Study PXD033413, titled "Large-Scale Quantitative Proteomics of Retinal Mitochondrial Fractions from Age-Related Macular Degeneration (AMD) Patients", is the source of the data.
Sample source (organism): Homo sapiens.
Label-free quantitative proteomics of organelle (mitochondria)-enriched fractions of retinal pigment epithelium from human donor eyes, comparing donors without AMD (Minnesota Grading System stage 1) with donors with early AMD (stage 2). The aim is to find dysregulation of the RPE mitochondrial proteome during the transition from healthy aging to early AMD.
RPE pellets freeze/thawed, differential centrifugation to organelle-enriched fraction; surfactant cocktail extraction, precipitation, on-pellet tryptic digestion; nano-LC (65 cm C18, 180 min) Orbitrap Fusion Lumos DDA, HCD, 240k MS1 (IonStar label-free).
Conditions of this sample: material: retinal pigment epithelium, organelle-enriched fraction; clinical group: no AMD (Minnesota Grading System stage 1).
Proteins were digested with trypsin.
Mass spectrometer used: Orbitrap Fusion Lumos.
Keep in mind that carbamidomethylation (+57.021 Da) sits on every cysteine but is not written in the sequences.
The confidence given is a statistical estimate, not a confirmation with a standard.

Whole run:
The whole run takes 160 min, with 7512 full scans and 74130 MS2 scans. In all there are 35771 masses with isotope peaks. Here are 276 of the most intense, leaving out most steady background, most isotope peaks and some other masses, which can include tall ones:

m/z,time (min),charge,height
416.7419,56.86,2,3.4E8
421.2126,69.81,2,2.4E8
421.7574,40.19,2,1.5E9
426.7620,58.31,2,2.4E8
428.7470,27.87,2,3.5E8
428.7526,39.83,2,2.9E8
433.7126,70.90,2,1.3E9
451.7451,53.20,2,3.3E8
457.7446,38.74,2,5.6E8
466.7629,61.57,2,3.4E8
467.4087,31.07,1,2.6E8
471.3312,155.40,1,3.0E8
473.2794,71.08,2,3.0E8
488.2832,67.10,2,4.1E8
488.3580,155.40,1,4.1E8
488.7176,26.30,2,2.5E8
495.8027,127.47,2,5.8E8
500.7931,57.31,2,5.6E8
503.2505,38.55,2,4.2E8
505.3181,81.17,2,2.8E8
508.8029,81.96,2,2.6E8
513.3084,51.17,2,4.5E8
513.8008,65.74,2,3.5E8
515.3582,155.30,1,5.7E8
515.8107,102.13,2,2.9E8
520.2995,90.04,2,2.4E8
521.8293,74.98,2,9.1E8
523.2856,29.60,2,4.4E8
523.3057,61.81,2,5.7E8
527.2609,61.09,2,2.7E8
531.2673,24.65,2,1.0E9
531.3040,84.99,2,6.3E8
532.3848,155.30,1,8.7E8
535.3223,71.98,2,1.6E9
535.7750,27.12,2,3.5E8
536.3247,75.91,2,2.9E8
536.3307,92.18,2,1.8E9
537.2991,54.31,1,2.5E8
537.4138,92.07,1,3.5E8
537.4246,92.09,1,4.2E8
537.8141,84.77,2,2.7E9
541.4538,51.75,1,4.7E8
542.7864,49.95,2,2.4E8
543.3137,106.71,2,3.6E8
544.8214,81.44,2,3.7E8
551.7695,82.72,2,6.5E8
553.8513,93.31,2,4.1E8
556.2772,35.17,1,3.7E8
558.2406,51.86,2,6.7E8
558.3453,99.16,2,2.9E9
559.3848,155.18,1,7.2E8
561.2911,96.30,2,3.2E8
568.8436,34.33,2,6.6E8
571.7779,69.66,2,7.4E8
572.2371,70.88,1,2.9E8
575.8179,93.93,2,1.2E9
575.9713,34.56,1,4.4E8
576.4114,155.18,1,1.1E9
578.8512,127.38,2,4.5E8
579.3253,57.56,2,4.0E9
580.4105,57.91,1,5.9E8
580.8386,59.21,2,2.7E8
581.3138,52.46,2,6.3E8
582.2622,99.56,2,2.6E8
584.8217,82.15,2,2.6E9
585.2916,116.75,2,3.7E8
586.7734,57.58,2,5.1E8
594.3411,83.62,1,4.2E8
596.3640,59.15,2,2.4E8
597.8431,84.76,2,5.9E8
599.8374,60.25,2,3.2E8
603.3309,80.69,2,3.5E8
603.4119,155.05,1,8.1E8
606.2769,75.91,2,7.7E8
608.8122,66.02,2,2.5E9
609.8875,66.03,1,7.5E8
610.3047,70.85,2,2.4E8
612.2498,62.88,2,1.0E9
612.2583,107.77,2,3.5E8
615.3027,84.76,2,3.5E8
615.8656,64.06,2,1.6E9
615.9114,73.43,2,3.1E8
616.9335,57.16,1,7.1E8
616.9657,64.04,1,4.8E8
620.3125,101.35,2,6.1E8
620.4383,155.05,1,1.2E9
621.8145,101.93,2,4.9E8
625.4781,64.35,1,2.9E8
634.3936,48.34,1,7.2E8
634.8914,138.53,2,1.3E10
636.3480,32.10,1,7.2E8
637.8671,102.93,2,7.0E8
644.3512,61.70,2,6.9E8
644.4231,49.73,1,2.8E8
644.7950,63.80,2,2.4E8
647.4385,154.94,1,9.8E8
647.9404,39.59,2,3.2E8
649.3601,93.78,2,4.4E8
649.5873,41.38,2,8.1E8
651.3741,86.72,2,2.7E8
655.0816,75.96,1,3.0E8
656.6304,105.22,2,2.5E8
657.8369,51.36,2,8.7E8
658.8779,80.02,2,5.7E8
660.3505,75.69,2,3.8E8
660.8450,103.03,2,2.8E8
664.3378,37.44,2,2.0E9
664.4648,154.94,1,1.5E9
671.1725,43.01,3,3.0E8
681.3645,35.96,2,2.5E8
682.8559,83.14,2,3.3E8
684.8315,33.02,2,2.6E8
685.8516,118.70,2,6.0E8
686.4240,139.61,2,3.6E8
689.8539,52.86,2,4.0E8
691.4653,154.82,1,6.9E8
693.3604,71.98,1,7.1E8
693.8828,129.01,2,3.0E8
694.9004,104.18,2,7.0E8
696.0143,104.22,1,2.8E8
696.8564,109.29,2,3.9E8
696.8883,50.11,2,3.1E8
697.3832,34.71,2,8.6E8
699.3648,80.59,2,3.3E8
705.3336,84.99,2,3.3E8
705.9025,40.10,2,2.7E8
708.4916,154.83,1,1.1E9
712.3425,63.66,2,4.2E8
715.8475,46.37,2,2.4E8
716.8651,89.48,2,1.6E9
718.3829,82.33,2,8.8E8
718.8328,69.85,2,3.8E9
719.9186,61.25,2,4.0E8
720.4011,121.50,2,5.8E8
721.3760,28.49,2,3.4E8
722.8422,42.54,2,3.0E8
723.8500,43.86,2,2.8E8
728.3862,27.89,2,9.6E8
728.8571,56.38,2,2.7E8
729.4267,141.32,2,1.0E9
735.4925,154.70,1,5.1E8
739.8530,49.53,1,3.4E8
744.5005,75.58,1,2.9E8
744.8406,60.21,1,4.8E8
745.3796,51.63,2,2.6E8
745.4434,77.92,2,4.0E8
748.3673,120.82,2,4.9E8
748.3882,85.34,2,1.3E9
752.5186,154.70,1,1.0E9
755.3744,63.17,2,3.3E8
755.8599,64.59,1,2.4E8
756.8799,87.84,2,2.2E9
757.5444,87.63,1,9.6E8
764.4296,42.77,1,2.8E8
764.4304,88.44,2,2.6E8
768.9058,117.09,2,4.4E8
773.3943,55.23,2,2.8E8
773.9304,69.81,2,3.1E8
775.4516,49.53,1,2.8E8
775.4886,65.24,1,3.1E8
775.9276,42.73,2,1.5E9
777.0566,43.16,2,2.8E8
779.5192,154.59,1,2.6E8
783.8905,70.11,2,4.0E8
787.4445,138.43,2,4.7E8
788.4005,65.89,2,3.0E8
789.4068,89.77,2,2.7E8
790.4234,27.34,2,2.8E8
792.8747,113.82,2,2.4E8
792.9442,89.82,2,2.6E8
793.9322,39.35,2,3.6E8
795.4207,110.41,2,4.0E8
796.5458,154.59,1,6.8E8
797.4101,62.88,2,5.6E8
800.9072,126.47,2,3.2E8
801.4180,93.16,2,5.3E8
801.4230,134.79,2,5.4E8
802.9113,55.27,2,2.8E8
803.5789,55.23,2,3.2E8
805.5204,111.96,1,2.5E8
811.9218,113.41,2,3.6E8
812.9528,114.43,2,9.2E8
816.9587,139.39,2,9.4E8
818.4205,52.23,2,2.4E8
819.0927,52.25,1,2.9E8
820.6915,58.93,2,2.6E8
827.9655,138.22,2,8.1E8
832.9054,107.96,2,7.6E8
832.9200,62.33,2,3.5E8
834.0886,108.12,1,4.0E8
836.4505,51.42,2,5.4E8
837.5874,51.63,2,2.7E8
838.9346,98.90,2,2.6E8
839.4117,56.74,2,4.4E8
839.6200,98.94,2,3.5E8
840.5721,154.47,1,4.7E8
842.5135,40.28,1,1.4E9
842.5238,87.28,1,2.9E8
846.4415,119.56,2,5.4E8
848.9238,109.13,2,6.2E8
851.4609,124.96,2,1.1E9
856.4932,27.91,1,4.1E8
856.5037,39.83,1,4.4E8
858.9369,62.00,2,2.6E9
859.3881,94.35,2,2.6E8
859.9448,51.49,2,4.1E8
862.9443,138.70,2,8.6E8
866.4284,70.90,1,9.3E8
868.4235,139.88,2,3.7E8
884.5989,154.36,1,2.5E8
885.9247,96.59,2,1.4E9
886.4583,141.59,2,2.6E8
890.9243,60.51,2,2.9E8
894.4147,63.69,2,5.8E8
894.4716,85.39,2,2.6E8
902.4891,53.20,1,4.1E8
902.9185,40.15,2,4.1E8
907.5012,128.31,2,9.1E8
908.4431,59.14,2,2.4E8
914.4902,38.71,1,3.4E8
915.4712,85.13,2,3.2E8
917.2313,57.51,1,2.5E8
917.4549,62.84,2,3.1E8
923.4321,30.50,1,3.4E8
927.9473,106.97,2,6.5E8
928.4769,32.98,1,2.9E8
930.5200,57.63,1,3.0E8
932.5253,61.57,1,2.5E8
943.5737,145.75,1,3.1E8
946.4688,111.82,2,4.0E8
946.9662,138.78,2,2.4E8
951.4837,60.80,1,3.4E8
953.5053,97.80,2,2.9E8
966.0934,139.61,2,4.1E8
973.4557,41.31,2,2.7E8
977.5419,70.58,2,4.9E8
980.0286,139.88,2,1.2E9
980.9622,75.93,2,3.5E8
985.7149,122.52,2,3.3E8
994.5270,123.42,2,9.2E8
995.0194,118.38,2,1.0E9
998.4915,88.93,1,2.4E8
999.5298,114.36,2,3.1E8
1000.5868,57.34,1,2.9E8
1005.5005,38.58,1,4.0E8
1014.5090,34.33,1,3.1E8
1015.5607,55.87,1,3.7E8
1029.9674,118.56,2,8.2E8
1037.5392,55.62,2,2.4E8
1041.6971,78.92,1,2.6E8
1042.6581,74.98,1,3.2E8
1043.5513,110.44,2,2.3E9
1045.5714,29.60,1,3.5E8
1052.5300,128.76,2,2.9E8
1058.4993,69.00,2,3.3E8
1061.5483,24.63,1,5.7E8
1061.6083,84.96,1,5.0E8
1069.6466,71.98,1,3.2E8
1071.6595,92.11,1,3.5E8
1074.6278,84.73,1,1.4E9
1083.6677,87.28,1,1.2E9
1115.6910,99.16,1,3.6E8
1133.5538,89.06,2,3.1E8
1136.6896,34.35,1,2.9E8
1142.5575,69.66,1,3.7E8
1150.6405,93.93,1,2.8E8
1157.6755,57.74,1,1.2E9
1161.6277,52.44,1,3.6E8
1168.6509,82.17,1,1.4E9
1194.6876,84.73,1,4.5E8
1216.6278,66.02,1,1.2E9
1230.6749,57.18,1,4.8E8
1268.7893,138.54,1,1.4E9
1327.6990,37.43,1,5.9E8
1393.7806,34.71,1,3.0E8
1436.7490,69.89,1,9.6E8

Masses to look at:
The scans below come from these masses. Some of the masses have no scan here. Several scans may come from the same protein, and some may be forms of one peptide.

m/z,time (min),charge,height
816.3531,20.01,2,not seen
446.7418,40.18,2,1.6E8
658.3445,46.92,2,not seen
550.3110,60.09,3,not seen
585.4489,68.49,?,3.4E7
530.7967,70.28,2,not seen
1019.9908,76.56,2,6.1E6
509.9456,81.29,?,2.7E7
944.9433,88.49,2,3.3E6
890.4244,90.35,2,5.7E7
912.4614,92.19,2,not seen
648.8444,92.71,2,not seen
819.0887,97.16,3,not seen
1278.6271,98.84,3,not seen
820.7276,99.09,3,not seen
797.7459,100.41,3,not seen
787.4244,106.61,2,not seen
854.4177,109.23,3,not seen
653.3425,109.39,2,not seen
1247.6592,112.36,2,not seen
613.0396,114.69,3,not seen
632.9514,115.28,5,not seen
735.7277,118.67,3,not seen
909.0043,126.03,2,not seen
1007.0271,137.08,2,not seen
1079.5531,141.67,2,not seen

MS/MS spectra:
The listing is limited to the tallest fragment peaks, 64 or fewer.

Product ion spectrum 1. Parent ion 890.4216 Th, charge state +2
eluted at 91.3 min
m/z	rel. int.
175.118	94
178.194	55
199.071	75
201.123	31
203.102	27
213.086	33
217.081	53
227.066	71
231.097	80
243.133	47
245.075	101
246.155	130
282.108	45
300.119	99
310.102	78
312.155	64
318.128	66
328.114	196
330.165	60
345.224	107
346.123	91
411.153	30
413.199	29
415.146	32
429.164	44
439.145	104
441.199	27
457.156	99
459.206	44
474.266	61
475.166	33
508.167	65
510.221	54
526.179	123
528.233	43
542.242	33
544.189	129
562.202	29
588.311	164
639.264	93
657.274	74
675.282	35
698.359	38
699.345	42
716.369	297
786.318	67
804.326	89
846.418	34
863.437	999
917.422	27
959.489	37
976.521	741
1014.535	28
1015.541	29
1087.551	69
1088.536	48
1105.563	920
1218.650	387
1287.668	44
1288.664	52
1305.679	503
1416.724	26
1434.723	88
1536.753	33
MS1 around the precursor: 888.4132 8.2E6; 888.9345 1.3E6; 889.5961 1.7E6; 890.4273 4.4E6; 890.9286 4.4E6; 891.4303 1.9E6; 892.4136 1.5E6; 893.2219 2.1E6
Peaks accounted for: 175.12 (y1+); 246.16 (y2+); 345.22 (y3+); 474.27 (y4+); 588.31 (y5+); 716.37 (y6+); 863.44 (y7+); 976.52 (y8+); 1105.56 (y9+); 1218.65 (y10+); 1305.68 (y11+); 1434.72 (y12+); 245.08 (b2+); 346.12 (b3+); 475.17 (b4+); 562.20 (b5+); 675.28 (b6+); 804.33 (b7+); 698.36 (y6-H2O+); 699.35 (y6-NH3+); 846.42 (y7-NH3+); 959.49 (y8-NH3+); 1087.55 (y9-H2O+); 1088.54 (y9-NH3+); 1287.67 (y11-H2O+); 1288.66 (y11-NH3+); 1416.72 (y12-H2O+); 227.07 (b2-H2O+); 328.11 (b3-H2O+); 457.16 (b4-H2O+); 544.19 (b5-H2O+); 657.27 (b6-H2O+); 786.32 (b7-H2O+); 217.08 (a2+); 318.13 (a3+); 201.12 (SL internal); 203.10 (TE-CO internal); 213.09 (TE-H2O internal); 231.10 (TE internal); 243.13 (LE internal); 312.16 (ESL-H2O internal); 330.17 (ESL internal); 459.21 (ESLE internal)
Best hit: EDTESLEIFQNEVAR (prob. 0.99)
From: Endoplasmic reticulum resident protein 44 (ERP44, Q9BS26)

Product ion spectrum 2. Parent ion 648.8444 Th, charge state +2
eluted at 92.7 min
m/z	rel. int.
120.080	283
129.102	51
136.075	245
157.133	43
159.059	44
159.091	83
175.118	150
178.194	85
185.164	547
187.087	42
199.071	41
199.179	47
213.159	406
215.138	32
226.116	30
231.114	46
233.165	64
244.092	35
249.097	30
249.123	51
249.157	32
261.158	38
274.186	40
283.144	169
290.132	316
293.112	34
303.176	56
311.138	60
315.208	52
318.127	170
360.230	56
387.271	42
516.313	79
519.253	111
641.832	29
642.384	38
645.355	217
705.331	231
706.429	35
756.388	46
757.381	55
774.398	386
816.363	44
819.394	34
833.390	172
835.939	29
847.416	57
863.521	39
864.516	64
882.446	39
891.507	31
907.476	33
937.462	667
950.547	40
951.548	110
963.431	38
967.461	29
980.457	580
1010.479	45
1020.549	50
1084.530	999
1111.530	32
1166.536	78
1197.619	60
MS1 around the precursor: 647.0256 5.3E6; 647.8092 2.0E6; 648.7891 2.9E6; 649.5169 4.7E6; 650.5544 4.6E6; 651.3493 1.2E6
Peaks accounted for: 175.12 (y1+); 274.19 (y2+); 387.27 (y3+); 516.31 (y4+); 645.36 (y5+); 774.40 (y6+); 937.46 (y7+); 1084.53 (y8+); 1197.62 (y9+); 213.16 (b2+); 360.23 (b3+); 756.39 (y6-H2O+); 185.16 (a2+); 233.17 (LF-CO internal); 261.16 (LF internal); 283.14 (FY-CO internal); 293.11 (YE internal); 311.14 (FY internal); 120.08 (immonium F); 136.08 (immonium Y)
Best hit: VLFYEEELVR (prob. 0.99)
From: Serine/threonine-protein kinase MRCK beta (CDC42BPB, Q9Y5S2)

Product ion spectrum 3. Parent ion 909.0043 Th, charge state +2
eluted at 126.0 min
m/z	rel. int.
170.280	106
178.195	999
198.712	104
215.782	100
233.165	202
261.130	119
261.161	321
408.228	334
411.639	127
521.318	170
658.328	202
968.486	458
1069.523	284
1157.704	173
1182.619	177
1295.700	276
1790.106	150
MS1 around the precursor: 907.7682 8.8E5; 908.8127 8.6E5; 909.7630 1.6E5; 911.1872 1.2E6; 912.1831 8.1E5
Peaks accounted for: 658.33 (y6+); 968.49 (y9+); 1069.52 (y10+); 1182.62 (y11+); 1295.70 (y12+); 261.16 (b2+); 408.23 (b3+); 521.32 (b4+); 233.17 (a2+)
Best hit: LFFILLTPVNHSTADK isolated at M+1 (prob. 0.90)
From: Intermembrane lipid transfer protein VPS13A (VPS13A, Q96RL7)

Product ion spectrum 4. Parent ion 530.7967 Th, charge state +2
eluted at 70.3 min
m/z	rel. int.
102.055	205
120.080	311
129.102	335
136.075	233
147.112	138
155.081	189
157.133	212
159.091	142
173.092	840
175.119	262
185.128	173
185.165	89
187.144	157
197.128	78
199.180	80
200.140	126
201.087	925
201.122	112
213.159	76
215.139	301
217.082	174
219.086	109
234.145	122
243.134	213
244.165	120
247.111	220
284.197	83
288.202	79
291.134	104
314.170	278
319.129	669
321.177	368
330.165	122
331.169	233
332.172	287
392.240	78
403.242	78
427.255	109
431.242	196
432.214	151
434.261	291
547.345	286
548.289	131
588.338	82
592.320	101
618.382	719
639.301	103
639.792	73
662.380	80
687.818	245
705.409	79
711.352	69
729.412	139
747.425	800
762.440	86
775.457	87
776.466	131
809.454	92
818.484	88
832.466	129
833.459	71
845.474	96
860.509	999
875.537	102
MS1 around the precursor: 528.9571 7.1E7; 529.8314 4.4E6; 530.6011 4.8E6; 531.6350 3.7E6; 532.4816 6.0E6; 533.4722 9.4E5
Peaks accounted for: 147.11 (y1+); 234.15 (y2+); 321.18 (y3+); 434.26 (y4+); 547.35 (y5+); 618.38 (y6+); 747.43 (y7+); 860.51 (y8+); 201.09 (b2+); 314.17 (b3+); 129.10 (y1-H2O+); 729.41 (y7-H2O+); 173.09 (a2+); 157.13 (AL-CO internal); 185.13 (AL internal); 201.12 (LS internal); 215.14 (EL-CO internal); 243.13 (EL internal); 427.26 (LEAL internal); 102.06 (immonium E)
Best hit: AELEALLSSK (prob. 0.99)
From: Myosin-14 (MYH14, Q7Z406)

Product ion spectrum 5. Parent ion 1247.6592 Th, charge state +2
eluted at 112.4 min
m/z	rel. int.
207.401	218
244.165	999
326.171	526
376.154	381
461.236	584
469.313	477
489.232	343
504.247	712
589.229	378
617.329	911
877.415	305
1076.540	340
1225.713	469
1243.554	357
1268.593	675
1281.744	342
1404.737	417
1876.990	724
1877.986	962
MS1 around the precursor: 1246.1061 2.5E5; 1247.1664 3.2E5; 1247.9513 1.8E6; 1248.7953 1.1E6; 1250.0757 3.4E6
Peaks accounted for: 1877.99 (y15+); 504.25 (b5+); 617.33 (b6+); 1876.99 (b16+)
Best hit: TSMALLFEHRYSVDLLPFVQK (prob. 0.60); alternatively LPDYKPYPMYPATTSLVNVVPK isolated at M+1 (prob. 0.15)
Another sequence also explains some of the peaks.
From: Lactosylceramide alpha-2,3-sialyltransferase (ST3GAL5, Q9UNP4), if the peptide is right

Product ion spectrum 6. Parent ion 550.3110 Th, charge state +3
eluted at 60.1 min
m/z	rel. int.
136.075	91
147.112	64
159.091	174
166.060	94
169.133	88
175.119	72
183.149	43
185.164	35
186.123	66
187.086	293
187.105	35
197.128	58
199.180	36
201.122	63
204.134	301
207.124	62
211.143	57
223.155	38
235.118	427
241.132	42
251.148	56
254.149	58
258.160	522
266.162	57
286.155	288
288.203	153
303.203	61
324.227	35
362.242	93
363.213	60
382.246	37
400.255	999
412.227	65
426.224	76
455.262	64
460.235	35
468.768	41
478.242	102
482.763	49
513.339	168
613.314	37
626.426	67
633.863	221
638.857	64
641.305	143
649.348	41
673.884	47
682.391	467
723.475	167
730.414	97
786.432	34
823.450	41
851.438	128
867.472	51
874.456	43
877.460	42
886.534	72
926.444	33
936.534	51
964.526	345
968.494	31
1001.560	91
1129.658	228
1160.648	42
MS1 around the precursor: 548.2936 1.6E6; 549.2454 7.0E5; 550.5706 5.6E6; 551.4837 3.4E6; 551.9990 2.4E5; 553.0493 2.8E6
Peaks accounted for: 147.11 (y1+); 204.13 (y2+); 303.20 (y3+); 400.26 (y4+); 513.34 (y5+); 626.43 (y6+); 723.48 (y7+); 362.24 (y7++); 886.53 (y8+); 1001.56 (y9+); 1129.66 (y10+); 633.86 (y11++); 682.39 (y12++); 455.26 (y12+++); 286.16 (b2+); 926.44 (b7+); 186.12 (y2-H2O+); 187.11 (y2-NH3+); 382.25 (y4-H2O+); 258.16 (a2+); 169.13 (PV-CO internal); 183.15 (PL-CO internal); 197.13 (PV internal); 207.12 (PH-CO internal); 211.14 (PL internal); 235.12 (PH internal); 254.15 (PVG internal); 266.16 (HK internal); 324.23 (PLI internal); 363.21 (PHK internal); 478.24 (PHKD internal); 641.31 (PHKDY internal); 136.08 (immonium Y); 159.09 (immonium W)
Best hit: VWPHKDYPLIPVGK (prob. 0.99)
From: Catalase (CAT, P04040)

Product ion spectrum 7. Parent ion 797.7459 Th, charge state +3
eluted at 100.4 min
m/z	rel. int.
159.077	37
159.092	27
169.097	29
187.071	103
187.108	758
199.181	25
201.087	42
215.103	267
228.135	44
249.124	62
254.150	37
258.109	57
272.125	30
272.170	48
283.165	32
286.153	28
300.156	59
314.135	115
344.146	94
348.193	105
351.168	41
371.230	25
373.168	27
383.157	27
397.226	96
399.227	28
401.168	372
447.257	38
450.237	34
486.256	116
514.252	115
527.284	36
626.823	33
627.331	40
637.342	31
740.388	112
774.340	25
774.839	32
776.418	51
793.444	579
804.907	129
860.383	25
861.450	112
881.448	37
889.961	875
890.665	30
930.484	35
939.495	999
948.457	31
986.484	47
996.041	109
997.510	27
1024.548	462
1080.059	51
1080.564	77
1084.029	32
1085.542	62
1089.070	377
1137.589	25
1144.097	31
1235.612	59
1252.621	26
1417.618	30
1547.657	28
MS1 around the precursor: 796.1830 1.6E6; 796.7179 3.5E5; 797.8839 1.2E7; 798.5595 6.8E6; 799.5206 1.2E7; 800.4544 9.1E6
Peaks accounted for: 272.17 (y2+); 793.44 (y8+); 397.23 (y8++); 626.82 (y13++); 740.39 (y15++); 804.91 (y16++); 861.45 (y17++); 889.96 (y18++); 939.50 (y19++); 996.04 (y20++); 1024.55 (y21++); 1089.07 (y22++); 215.10 (b2+); 344.15 (b3+); 401.17 (b4+); 514.25 (b5+); 776.42 (y8-NH3+); 948.46 (y10-NH3+); 1235.61 (y13-NH3+); 881.45 (y18-NH3++); 930.48 (y19-H2O++); 1080.06 (y22-H2O++); 1080.56 (y22-NH3++); 383.16 (b4-H2O+); 187.11 (a2+); 486.26 (a5+); 159.08 (EG-CO internal); 187.07 (EG internal); 228.14 (QV internal); 258.11 (EQ internal); 300.16 (EGI internal); 399.23 (VEGI internal)
Best hit: DVEGIVGLEQVSSLGDGPPGGRPR (prob. 0.90)
From: Myosin-14 (MYH14, Q7Z406)

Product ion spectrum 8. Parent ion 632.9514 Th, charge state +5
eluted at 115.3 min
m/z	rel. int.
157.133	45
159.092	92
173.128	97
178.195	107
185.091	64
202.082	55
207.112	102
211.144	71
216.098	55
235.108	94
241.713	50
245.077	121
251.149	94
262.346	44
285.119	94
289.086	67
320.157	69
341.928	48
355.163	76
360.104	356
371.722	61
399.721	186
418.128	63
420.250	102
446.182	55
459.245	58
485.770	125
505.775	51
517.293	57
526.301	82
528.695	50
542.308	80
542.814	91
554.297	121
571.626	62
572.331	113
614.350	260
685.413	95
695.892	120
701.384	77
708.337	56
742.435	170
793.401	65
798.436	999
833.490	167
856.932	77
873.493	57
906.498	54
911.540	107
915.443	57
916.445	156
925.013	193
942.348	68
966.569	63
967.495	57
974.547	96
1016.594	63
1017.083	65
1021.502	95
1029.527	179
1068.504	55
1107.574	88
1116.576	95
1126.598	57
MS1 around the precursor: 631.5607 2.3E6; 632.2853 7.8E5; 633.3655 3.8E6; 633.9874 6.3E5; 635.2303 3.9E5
Peaks accounted for: 517.29 (y4+); 614.35 (y5+); 701.38 (y6+); 798.44 (y7+); 399.72 (y7++); 251.15 (b2+); 459.25 (b4+); 572.33 (b5+); 685.41 (b6+); 742.44 (b7+); 371.72 (b7++); 420.25 (b8++); 485.77 (b9++); 542.31 (b10++); 925.01 (b17++); 974.55 (b18++); 185.09 (PS internal); 202.08 (NS internal); 211.14 (PL internal); 216.10 (TN internal); 355.16 (PEQ internal); 542.81 (b10++ isotope)
Best hit: HLHAILGPMLLNRPLDGVTNSLPSPEQLK (prob. 0.99)
From: 1-phosphatidylinositol 4,5-bisphosphate phosphodiesterase delta-1 (PLCD1, P51178)

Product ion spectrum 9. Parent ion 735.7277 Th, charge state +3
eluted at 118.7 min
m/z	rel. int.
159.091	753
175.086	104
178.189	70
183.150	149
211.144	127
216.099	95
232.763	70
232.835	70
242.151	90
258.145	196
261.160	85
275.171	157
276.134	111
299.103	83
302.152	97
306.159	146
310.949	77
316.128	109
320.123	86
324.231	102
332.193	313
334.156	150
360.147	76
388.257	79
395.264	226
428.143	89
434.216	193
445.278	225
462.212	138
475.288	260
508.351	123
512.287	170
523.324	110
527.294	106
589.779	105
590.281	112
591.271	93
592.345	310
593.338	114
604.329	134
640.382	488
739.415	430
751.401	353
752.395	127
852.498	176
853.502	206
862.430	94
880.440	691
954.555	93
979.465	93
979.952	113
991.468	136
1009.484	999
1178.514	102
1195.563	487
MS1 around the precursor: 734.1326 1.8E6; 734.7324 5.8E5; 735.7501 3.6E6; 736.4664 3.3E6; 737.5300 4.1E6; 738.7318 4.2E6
Peaks accounted for: 275.17 (y2+); 332.19 (y3+); 445.28 (y4+); 592.35 (y5+); 739.42 (y6+); 852.50 (y7+); 527.29 (b5+); 640.38 (b6+); 258.15 (y2-NH3+); 302.15 (PGF internal); 512.29 (PPGFL internal)
Best hit: KPPGFLPTN(+0.98)EDRLFFLGQK (prob. 0.90)
From: Sodium/iodide cotransporter (SLC5A5, Q92911)

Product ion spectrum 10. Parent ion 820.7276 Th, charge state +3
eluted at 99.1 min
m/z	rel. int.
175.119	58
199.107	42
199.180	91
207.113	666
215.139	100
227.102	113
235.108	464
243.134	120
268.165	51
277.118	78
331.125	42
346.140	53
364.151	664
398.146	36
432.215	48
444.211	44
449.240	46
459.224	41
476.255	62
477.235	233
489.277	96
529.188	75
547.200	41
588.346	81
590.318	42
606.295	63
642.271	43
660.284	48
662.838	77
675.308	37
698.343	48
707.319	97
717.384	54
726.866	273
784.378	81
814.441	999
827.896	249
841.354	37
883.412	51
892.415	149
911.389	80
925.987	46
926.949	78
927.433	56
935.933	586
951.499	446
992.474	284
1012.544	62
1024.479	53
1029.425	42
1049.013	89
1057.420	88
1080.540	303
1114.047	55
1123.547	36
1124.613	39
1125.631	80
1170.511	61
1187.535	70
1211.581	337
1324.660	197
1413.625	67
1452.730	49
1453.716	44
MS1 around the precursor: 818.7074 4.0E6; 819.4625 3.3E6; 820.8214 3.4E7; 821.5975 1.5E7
Peaks accounted for: 175.12 (y1+); 489.28 (y4+); 588.35 (y5+); 717.38 (y6+); 814.44 (y7+); 951.50 (y8+); 476.26 (y8++); 1080.54 (y9+); 1211.58 (y10+); 606.30 (y10++); 1324.66 (y11+); 662.84 (y11++); 1452.73 (y13+); 726.87 (y13++); 784.38 (y14++); 827.90 (y15++); 892.42 (y16++); 935.93 (y17++); 992.47 (y18++); 1049.01 (y19++); 235.11 (b2+); 364.15 (b3+); 477.24 (b4+); 590.32 (b5+); 883.41 (y16-H2O++); 346.14 (b3-H2O+); 459.22 (b4-H2O+); 207.11 (a2+); 449.24 (a4+); 199.11 (PE-CO internal); 215.14 (EL-CO internal); 227.10 (PE internal); 243.13 (EL internal); 277.12 (FE internal); 331.13 (SDGA internal); 398.15 (MEH internal); 444.21 (EVSQ internal)
Best hit: SFELLSESDGALMEHPEVSQVR (prob. 0.99)
From: Bestrophin-1 (BEST1, O76090)

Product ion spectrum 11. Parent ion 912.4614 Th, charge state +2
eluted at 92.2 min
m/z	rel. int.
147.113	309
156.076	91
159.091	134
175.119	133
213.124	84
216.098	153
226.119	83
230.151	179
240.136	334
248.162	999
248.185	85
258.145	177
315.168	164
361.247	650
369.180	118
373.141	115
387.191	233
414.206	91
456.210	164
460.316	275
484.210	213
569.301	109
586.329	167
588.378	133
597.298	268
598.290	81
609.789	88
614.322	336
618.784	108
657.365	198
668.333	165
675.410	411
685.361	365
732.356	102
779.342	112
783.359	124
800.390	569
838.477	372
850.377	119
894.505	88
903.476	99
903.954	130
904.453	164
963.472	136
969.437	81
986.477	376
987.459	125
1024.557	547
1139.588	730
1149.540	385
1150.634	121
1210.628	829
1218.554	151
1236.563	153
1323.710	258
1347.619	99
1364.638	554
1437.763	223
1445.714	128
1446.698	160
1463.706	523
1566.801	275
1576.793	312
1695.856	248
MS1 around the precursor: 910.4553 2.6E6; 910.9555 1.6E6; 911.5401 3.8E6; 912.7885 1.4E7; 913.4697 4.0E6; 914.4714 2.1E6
Peaks accounted for: 147.11 (y1+); 248.16 (y2+); 361.25 (y3+); 460.32 (y4+); 588.38 (y5+); 675.41 (y6+); 838.48 (y7+); 1024.56 (y8+); 1139.59 (y9+); 1210.63 (y10+); 1323.71 (y11+); 1437.76 (y12+); 1566.80 (y13+); 1695.86 (y14+); 258.15 (b2+); 387.19 (b3+); 614.32 (b5+); 685.36 (b6+); 800.39 (b7+); 986.48 (b8+); 1149.54 (b9+); 1236.56 (b10+); 618.78 (b10++); 1364.64 (b11+); 1463.71 (b12+); 732.36 (b12++); 1576.79 (b13+); 240.14 (b2-H2O+); 369.18 (b3-H2O+); 484.21 (b4-NH3+); 597.30 (b5-NH3+); 668.33 (b6-NH3+); 783.36 (b7-NH3+); 969.44 (b8-NH3+); 1218.55 (b10-H2O+); 609.79 (b10-H2O++); 1347.62 (b11-NH3+); 1445.71 (b12-H2O+); 1446.70 (b12-NH3+); 230.15 (a2+); 586.33 (a5+); 657.37 (a6+); 903.48 (parent-H2O++); 903.95 (parent-NH3++); 315.17 (SQV internal); 373.14 (EEN internal); 414.21 (NLAD internal); 159.09 (immonium W); 904.45 (parent-NH3++ isotope)
Best hit: KEENLADWYSQVITK (prob. 0.99)
From: Bifunctional glutamate/proline--tRNA ligase (EPRS1, P07814)

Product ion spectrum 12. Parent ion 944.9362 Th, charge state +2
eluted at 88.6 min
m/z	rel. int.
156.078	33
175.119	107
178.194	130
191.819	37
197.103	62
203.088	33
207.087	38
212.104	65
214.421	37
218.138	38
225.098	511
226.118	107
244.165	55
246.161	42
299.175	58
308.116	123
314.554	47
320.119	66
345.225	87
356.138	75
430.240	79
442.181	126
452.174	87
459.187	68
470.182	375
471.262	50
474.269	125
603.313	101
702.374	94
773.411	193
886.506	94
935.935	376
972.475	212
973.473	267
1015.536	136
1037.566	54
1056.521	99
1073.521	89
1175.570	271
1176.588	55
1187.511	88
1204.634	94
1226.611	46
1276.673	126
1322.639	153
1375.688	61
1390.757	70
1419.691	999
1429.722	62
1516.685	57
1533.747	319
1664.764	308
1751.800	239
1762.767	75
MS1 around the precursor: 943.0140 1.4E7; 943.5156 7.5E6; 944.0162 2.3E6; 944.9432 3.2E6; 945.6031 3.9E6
Peaks accounted for: 175.12 (y1+); 345.23 (y3+); 474.27 (y4+); 603.31 (y5+); 702.37 (y6+); 773.41 (y7+); 886.51 (y8+); 1015.54 (y9+); 1175.57 (y10+); 1322.64 (y11+); 1419.69 (y12+); 1533.75 (y13+); 1664.76 (y14+); 1751.80 (y15+); 225.10 (b2+); 356.14 (b3+); 470.18 (b4+); 1187.51 (b10+); 1516.69 (y13-NH3+); 207.09 (b2-H2O+); 452.17 (b4-H2O+); 197.10 (a2+); 935.94 (parent-H2O++); 212.10 (NP internal)
Best hit: HSMNPFCEIAVEEAVR (prob. 0.99)
From: Electron transfer flavoprotein subunit beta (ETFB, P38117)

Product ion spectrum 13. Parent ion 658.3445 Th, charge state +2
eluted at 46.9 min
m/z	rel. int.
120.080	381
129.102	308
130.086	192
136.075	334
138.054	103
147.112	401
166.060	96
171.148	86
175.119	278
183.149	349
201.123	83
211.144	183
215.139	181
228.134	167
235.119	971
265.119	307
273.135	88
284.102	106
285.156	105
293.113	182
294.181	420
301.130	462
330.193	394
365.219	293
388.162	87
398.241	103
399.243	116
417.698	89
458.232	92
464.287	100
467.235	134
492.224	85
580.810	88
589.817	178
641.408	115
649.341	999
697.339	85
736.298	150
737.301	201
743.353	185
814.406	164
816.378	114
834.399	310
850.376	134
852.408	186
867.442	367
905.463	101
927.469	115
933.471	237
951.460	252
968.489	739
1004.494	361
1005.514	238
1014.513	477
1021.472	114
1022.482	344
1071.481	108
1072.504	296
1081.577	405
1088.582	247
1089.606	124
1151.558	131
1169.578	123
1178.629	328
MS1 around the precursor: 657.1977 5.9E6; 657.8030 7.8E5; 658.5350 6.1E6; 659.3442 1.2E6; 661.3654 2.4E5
Peaks accounted for: 147.11 (y1+); 294.18 (y2+); 365.22 (y3+); 464.29 (y4+); 867.44 (y9+); 968.49 (y10+); 1081.58 (y11+); 1178.63 (y12+); 589.82 (y12++); 235.12 (b2+); 852.41 (b9+); 1169.58 (b12+); 129.10 (y1-H2O+); 130.09 (y1-NH3+); 580.81 (y12-H2O++); 330.19 (b3-H2O+); 834.40 (b9-H2O+); 417.70 (b9-H2O++); 933.47 (b10-H2O+); 467.24 (b10-H2O++); 1004.49 (b11-H2O+); 1151.56 (b12-H2O+); 649.34 (parent-H2O++); 183.15 (PL-CO internal); 201.12 (TV internal); 211.14 (PL internal); 215.14 (LT internal); 120.08 (immonium F)
Best hit: HPLTGGGMTVAFK (prob. 0.99)
From: Squalene monooxygenase (SQLE, Q14534)

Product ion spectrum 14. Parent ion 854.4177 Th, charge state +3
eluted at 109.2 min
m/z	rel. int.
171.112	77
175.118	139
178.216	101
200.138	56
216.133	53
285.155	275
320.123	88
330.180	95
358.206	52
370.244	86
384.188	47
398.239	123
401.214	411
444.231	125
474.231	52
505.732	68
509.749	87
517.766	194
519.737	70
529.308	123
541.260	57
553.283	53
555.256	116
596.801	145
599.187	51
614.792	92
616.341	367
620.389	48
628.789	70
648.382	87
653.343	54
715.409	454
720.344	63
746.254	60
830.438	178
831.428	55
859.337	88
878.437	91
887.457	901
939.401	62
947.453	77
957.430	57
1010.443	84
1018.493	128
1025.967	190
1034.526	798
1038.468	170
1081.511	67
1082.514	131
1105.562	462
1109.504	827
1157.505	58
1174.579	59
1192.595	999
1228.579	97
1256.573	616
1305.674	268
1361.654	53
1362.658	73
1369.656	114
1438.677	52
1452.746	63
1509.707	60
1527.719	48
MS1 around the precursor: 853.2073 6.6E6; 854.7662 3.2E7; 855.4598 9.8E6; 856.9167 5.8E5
Peaks accounted for: 175.12 (y1+); 401.21 (y3+); 529.31 (y4+); 616.34 (y5+); 715.41 (y6+); 358.21 (y6++); 830.44 (y7+); 887.46 (y8+); 444.23 (y8++); 1034.53 (y9+); 517.77 (y9++); 1105.56 (y10+); 553.28 (y10++); 1192.60 (y11+); 596.80 (y11++); 1305.67 (y12+); 653.34 (y12++); 1452.75 (y13+); 957.43 (y17++); 1025.97 (y18++); 1082.51 (y19++); 171.11 (b2+); 285.16 (b3+); 398.24 (b4+); 648.38 (b6+); 878.44 (b8+); 1038.47 (b9+); 519.74 (b9++); 1109.50 (b10+); 555.26 (b10++); 1256.57 (b11+); 628.79 (b11++); 1369.66 (b12+); 1527.72 (b14+); 384.19 (y3-NH3+); 1174.58 (y11-H2O+); 1438.68 (b13-H2O+); 1509.71 (b14-H2O+); 370.24 (a4+); 620.39 (a6+); 1081.51 (a10+); 1228.58 (a11+); 216.13 (SK internal); 320.12 (FGD internal)
Best hit: VANILHDDCAFLSAFGDVSKPER (prob. 0.99)
From: Endoplasmic reticulum resident protein 44 (ERP44, Q9BS26)

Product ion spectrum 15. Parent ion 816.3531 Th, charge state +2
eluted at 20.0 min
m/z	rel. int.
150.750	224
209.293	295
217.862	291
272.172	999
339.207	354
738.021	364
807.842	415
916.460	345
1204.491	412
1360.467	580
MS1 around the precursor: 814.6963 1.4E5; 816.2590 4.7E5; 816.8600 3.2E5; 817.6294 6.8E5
Peaks accounted for: 272.17 (y2+); 1204.49 (y10+); 807.84 (parent-NH3++)
Best hit: RAEAPQGCSCENPR (prob. 0.60)
From: Kelch domain-containing protein 7A (KLHDC7A, Q5VTJ3), if the peptide is right

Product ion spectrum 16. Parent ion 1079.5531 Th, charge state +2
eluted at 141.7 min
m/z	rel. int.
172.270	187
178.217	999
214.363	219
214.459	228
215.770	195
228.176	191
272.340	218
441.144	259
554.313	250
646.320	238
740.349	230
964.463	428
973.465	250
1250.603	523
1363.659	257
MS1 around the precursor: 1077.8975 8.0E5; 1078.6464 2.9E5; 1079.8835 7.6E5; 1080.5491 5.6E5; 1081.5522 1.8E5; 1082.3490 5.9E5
Peaks accounted for: 646.32 (y6+); 1250.60 (y11+); 1363.66 (y12+)
Best hit: GLEGPLDLINYIDVAQQDGK (prob. 0.60)
From: Integrin beta-1-binding protein 1 (ITGB1BP1, O14713), if the peptide is right

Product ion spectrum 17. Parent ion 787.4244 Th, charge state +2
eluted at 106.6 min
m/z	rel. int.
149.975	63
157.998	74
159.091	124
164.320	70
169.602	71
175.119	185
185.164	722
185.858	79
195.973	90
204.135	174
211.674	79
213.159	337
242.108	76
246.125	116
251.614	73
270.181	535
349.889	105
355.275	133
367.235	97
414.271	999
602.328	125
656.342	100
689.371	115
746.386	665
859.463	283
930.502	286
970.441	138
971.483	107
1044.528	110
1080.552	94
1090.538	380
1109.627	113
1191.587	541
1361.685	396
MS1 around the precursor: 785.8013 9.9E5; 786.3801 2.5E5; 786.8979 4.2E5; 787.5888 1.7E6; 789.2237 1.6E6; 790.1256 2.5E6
Peaks accounted for: 204.14 (y2+); 414.27 (y4+); 602.33 (y6+); 689.37 (y7+); 746.39 (y8+); 859.46 (y9+); 930.50 (y10+); 1090.54 (y11+); 1191.59 (y12+); 1361.69 (y14+); 213.16 (b2+); 270.18 (b3+); 185.16 (a2+)
Best hit: VIGLTCALGSGMPLGK (prob. 0.99)
From: Chloride channel protein 2 (CLCN2, P51788)

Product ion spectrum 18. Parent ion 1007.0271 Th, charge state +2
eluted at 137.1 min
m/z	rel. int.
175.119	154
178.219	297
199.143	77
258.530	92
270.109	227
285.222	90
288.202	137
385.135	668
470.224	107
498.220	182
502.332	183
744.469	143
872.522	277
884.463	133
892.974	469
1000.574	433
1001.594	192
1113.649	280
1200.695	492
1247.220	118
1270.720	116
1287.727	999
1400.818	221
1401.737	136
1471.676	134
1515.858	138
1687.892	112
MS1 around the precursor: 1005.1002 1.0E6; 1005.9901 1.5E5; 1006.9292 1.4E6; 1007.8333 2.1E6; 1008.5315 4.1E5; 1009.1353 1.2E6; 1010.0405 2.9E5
Peaks accounted for: 175.12 (y1+); 288.20 (y2+); 502.33 (y4+); 744.47 (y6+); 872.52 (y7+); 1000.57 (y8+); 1113.65 (y9+); 1200.70 (y10+); 1287.73 (y11+); 1400.82 (y12+); 1515.86 (y13+); 1687.89 (y15+); 892.97 (y16++); 498.22 (b5+); 1270.72 (y11-NH3+); 884.46 (y16-NH3++); 470.22 (a5+); 270.11 (DPG internal); 385.14 (DPGD internal)
Best hit: LDPGDDISSLQQEITILR (prob. 0.99)
From: Mitogen-activated protein kinase kinase kinase kinase 2 (MAP4K2, Q12851)

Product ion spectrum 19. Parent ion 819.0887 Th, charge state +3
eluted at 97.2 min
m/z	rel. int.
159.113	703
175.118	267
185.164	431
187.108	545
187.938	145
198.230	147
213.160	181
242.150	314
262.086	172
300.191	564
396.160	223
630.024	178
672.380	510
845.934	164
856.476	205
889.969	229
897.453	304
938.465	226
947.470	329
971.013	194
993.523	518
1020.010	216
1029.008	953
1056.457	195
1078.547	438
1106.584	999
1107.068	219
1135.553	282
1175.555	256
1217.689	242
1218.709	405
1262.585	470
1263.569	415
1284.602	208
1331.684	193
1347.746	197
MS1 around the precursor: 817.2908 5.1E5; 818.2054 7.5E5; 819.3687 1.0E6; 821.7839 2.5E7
Peaks accounted for: 175.12 (y1+); 856.48 (y7+); 993.52 (y8+); 889.97 (y15++); 947.47 (y16++); 1029.01 (y17++); 1078.55 (y18++); 187.11 (b2+); 300.19 (b3+); 938.47 (y16-H2O++); 1020.01 (y17-H2O++); 159.11 (a2+); 185.16 (VI-CO internal); 213.16 (VI internal)
Best hit: SVIVYDTNTENILHTLTQHTR (prob. 0.90)
From: WD repeat, SAM and U-box domain-containing protein 1 (WDSUB1, Q8N9V3)

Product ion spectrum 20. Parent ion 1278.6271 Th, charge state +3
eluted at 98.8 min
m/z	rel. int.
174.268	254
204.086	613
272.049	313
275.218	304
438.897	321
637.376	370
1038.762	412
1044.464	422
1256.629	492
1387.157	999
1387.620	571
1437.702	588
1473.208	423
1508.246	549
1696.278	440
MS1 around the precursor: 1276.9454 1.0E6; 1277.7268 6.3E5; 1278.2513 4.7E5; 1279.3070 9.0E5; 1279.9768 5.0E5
Peaks accounted for: 1044.46 (y10+); 1256.63 (y25++); 1387.16 (y27++); 1508.25 (b29++)
Best hit: VYQEEGLAAVCTPALRPPSPGPVLSQAPEDEGGSPEK isolated at M+1 (prob. 0.60)
From: Sterol regulatory element-binding protein cleavage-activating protein (SCAP, Q12770), if the peptide is right

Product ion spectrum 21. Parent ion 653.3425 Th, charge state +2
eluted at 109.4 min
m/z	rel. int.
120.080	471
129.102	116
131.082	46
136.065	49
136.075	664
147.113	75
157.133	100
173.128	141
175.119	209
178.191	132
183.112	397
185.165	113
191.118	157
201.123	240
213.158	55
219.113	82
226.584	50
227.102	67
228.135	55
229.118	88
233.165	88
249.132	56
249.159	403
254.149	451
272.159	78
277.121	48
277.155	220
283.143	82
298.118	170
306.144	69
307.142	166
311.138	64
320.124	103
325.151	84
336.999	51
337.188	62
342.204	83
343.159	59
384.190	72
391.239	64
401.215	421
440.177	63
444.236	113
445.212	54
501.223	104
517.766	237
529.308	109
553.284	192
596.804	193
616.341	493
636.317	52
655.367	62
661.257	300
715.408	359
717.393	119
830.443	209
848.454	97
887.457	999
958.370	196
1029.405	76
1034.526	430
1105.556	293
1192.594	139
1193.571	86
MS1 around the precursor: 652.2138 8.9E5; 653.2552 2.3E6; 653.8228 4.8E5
Compared with scan 14, the neutral mass is about 1255.56 Da lighter. Recurring here: that scan's y8+, y8++, y9+, y9++, y10+, y10++, y11+ and y11++. Shifted by that mass: scan 14's b14+ to 272.16 (b3+ here).
Peaks accounted for: 175.12 (y1+); 401.22 (y3+); 529.31 (y4+); 616.34 (y5+); 715.41 (y6+); 830.44 (y7+); 887.46 (y8+); 444.24 (y8++); 1034.53 (y9+); 517.77 (y9++); 1105.56 (y10+); 553.28 (y10++); 1192.59 (y11+); 596.80 (y11++); 201.12 (b2+); 272.16 (b3+); 384.19 (y3-NH3+); 183.11 (b2-H2O+); 254.15 (b3-H2O+); 173.13 (a2+); 191.12 (AF-CO internal); 219.11 (AF internal); 227.10 (PE internal); 306.14 (SAF internal); 320.12 (FGD internal); 120.08 (immonium F)
Best hit: LSAFGDVSKPER (prob. 0.99)
From: Endoplasmic reticulum resident protein 44 (ERP44, Q9BS26)

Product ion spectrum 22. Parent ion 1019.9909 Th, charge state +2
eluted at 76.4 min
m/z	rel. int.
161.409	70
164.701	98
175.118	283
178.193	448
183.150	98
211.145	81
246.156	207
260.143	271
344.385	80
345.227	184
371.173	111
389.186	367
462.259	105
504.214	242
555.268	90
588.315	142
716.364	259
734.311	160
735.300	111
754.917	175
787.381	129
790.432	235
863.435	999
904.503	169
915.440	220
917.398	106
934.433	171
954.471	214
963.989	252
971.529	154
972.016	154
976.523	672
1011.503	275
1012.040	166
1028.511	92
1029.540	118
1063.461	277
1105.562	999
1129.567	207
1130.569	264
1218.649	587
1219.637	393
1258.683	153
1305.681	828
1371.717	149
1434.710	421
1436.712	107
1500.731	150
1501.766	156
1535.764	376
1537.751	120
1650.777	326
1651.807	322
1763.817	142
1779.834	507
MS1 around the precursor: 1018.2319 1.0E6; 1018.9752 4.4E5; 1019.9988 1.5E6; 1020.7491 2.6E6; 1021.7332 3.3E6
Against scan 1, the neutral mass is about 259.14 Da heavier. The peaks in common include scan 1's y5+, y6+, y7+, y8+, y9+, y10+, y11+ and y12+. Moved by the same mass: that scan's b2+ to 504.21 (b4+ here), b4+ to 734.31 (b6+ here), b6+ to 934.43 (b8+ here), b7+ to 1063.46 (b9+ here).
Peaks accounted for: 175.12 (y1+); 246.16 (y2+); 345.23 (y3+); 588.32 (y5+); 716.36 (y6+); 863.44 (y7+); 976.52 (y8+); 1105.56 (y9+); 1218.65 (y10+); 1305.68 (y11+); 1434.71 (y12+); 1535.76 (y13+); 1650.78 (y14+); 1779.83 (y15+); 954.47 (y16++); 260.14 (b2+); 389.19 (b3+); 504.21 (b4+); 734.31 (b6+); 934.43 (b8+); 1063.46 (b9+); 371.17 (b3-H2O+); 917.40 (b8-NH3+)
Best hit: MKEDTESLEIFQNEVAR (prob. 0.99)
From: Endoplasmic reticulum resident protein 44 (ERP44, Q9BS26)

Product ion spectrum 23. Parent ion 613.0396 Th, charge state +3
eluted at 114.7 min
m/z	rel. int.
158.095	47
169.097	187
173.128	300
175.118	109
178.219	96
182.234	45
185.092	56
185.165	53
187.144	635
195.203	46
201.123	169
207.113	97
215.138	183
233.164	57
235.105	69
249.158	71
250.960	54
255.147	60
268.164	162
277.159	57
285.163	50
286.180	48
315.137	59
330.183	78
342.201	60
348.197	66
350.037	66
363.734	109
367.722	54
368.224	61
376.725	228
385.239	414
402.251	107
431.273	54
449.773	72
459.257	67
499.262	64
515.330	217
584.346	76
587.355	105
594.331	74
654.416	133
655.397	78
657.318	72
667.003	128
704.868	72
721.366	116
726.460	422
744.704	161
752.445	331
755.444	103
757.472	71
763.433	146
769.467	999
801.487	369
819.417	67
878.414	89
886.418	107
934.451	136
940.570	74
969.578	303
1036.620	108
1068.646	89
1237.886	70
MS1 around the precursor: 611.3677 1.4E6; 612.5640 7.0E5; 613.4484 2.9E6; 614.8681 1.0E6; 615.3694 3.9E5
Peaks accounted for: 175.12 (y1+); 769.47 (y6+); 385.24 (y6++); 1036.62 (y9+); 215.14 (b2+); 654.42 (b6+); 801.49 (b7+); 449.77 (b8++); 969.58 (b9+); 1068.65 (b10+); 158.10 (y1-NH3+); 655.40 (y5-NH3+); 752.45 (y6-NH3+); 376.73 (y6-NH3++); 187.14 (a2+); 169.10 (PA internal); 268.16 (PAV internal); 342.20 (LLN(+0.98) internal); 459.26 (PTLF internal)
Best hit: TLKPTLFPAVPRLLN(+0.98)R (prob. 0.90)
From: Long-chain-fatty-acid--CoA ligase 5 (ACSL5, Q9ULC5)

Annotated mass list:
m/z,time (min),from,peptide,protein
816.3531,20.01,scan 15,RAEAPQGCSCENPR (uncertain),"KLHDC7A, if the peptide is right"
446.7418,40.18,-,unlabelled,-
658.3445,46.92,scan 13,HPLTGGGMTVAFK,SQLE
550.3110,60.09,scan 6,VWPHKDYPLIPVGK,CAT
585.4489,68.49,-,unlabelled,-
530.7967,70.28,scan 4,AELEALLSSK,MYH14
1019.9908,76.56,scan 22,MKEDTESLEIFQNEVAR,ERP44
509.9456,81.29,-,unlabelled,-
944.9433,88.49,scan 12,HSMNPFCEIAVEEAVR,ETFB
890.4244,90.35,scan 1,EDTESLEIFQNEVAR,ERP44
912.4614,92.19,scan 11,KEENLADWYSQVITK,EPRS1
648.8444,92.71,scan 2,VLFYEEELVR,CDC42BPB
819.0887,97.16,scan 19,SVIVYDTNTENILHTLTQHTR,WDSUB1
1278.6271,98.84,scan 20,VYQEEGLAAVCTPALRPPSPGPVLSQAPEDEGGSPEK isolated at M+1 (uncertain),"SCAP, if the peptide is right"
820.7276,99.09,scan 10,SFELLSESDGALMEHPEVSQVR,BEST1
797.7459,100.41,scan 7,DVEGIVGLEQVSSLGDGPPGGRPR,MYH14
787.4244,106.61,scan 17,VIGLTCALGSGMPLGK,CLCN2
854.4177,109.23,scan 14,VANILHDDCAFLSAFGDVSKPER,ERP44
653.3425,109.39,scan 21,LSAFGDVSKPER,ERP44
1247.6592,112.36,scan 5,TSMALLFEHRYSVDLLPFVQK (uncertain),"ST3GAL5, if the peptide is right"
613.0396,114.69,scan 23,TLKPTLFPAVPRLLN(+0.98)R,ACSL5
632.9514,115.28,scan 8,HLHAILGPMLLNRPLDGVTNSLPSPEQLK,PLCD1
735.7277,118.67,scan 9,KPPGFLPTN(+0.98)EDRLFFLGQK,SLC5A5
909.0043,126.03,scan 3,LFFILLTPVNHSTADK isolated at M+1,VPS13A
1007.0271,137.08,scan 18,LDPGDDISSLQQEITILR,MAP4K2
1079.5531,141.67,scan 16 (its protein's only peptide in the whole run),GLEGPLDLINYIDVAQQDGK (uncertain),"ITGB1BP1, if the peptide is right (rests on one peptide)"

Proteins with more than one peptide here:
- Scans 1, 14, 21 and 22: 4 peptides of Endoplasmic reticulum resident protein 44 (ERP44, Q9BS26). These scans cover residues 181-203 and 269-285 of its 406 residues.
- Scans 4 and 7: 2 peptides of Myosin-14 (MYH14, Q7Z406). These scans cover residues 640-663 and 1528-1537 of its 1995 residues.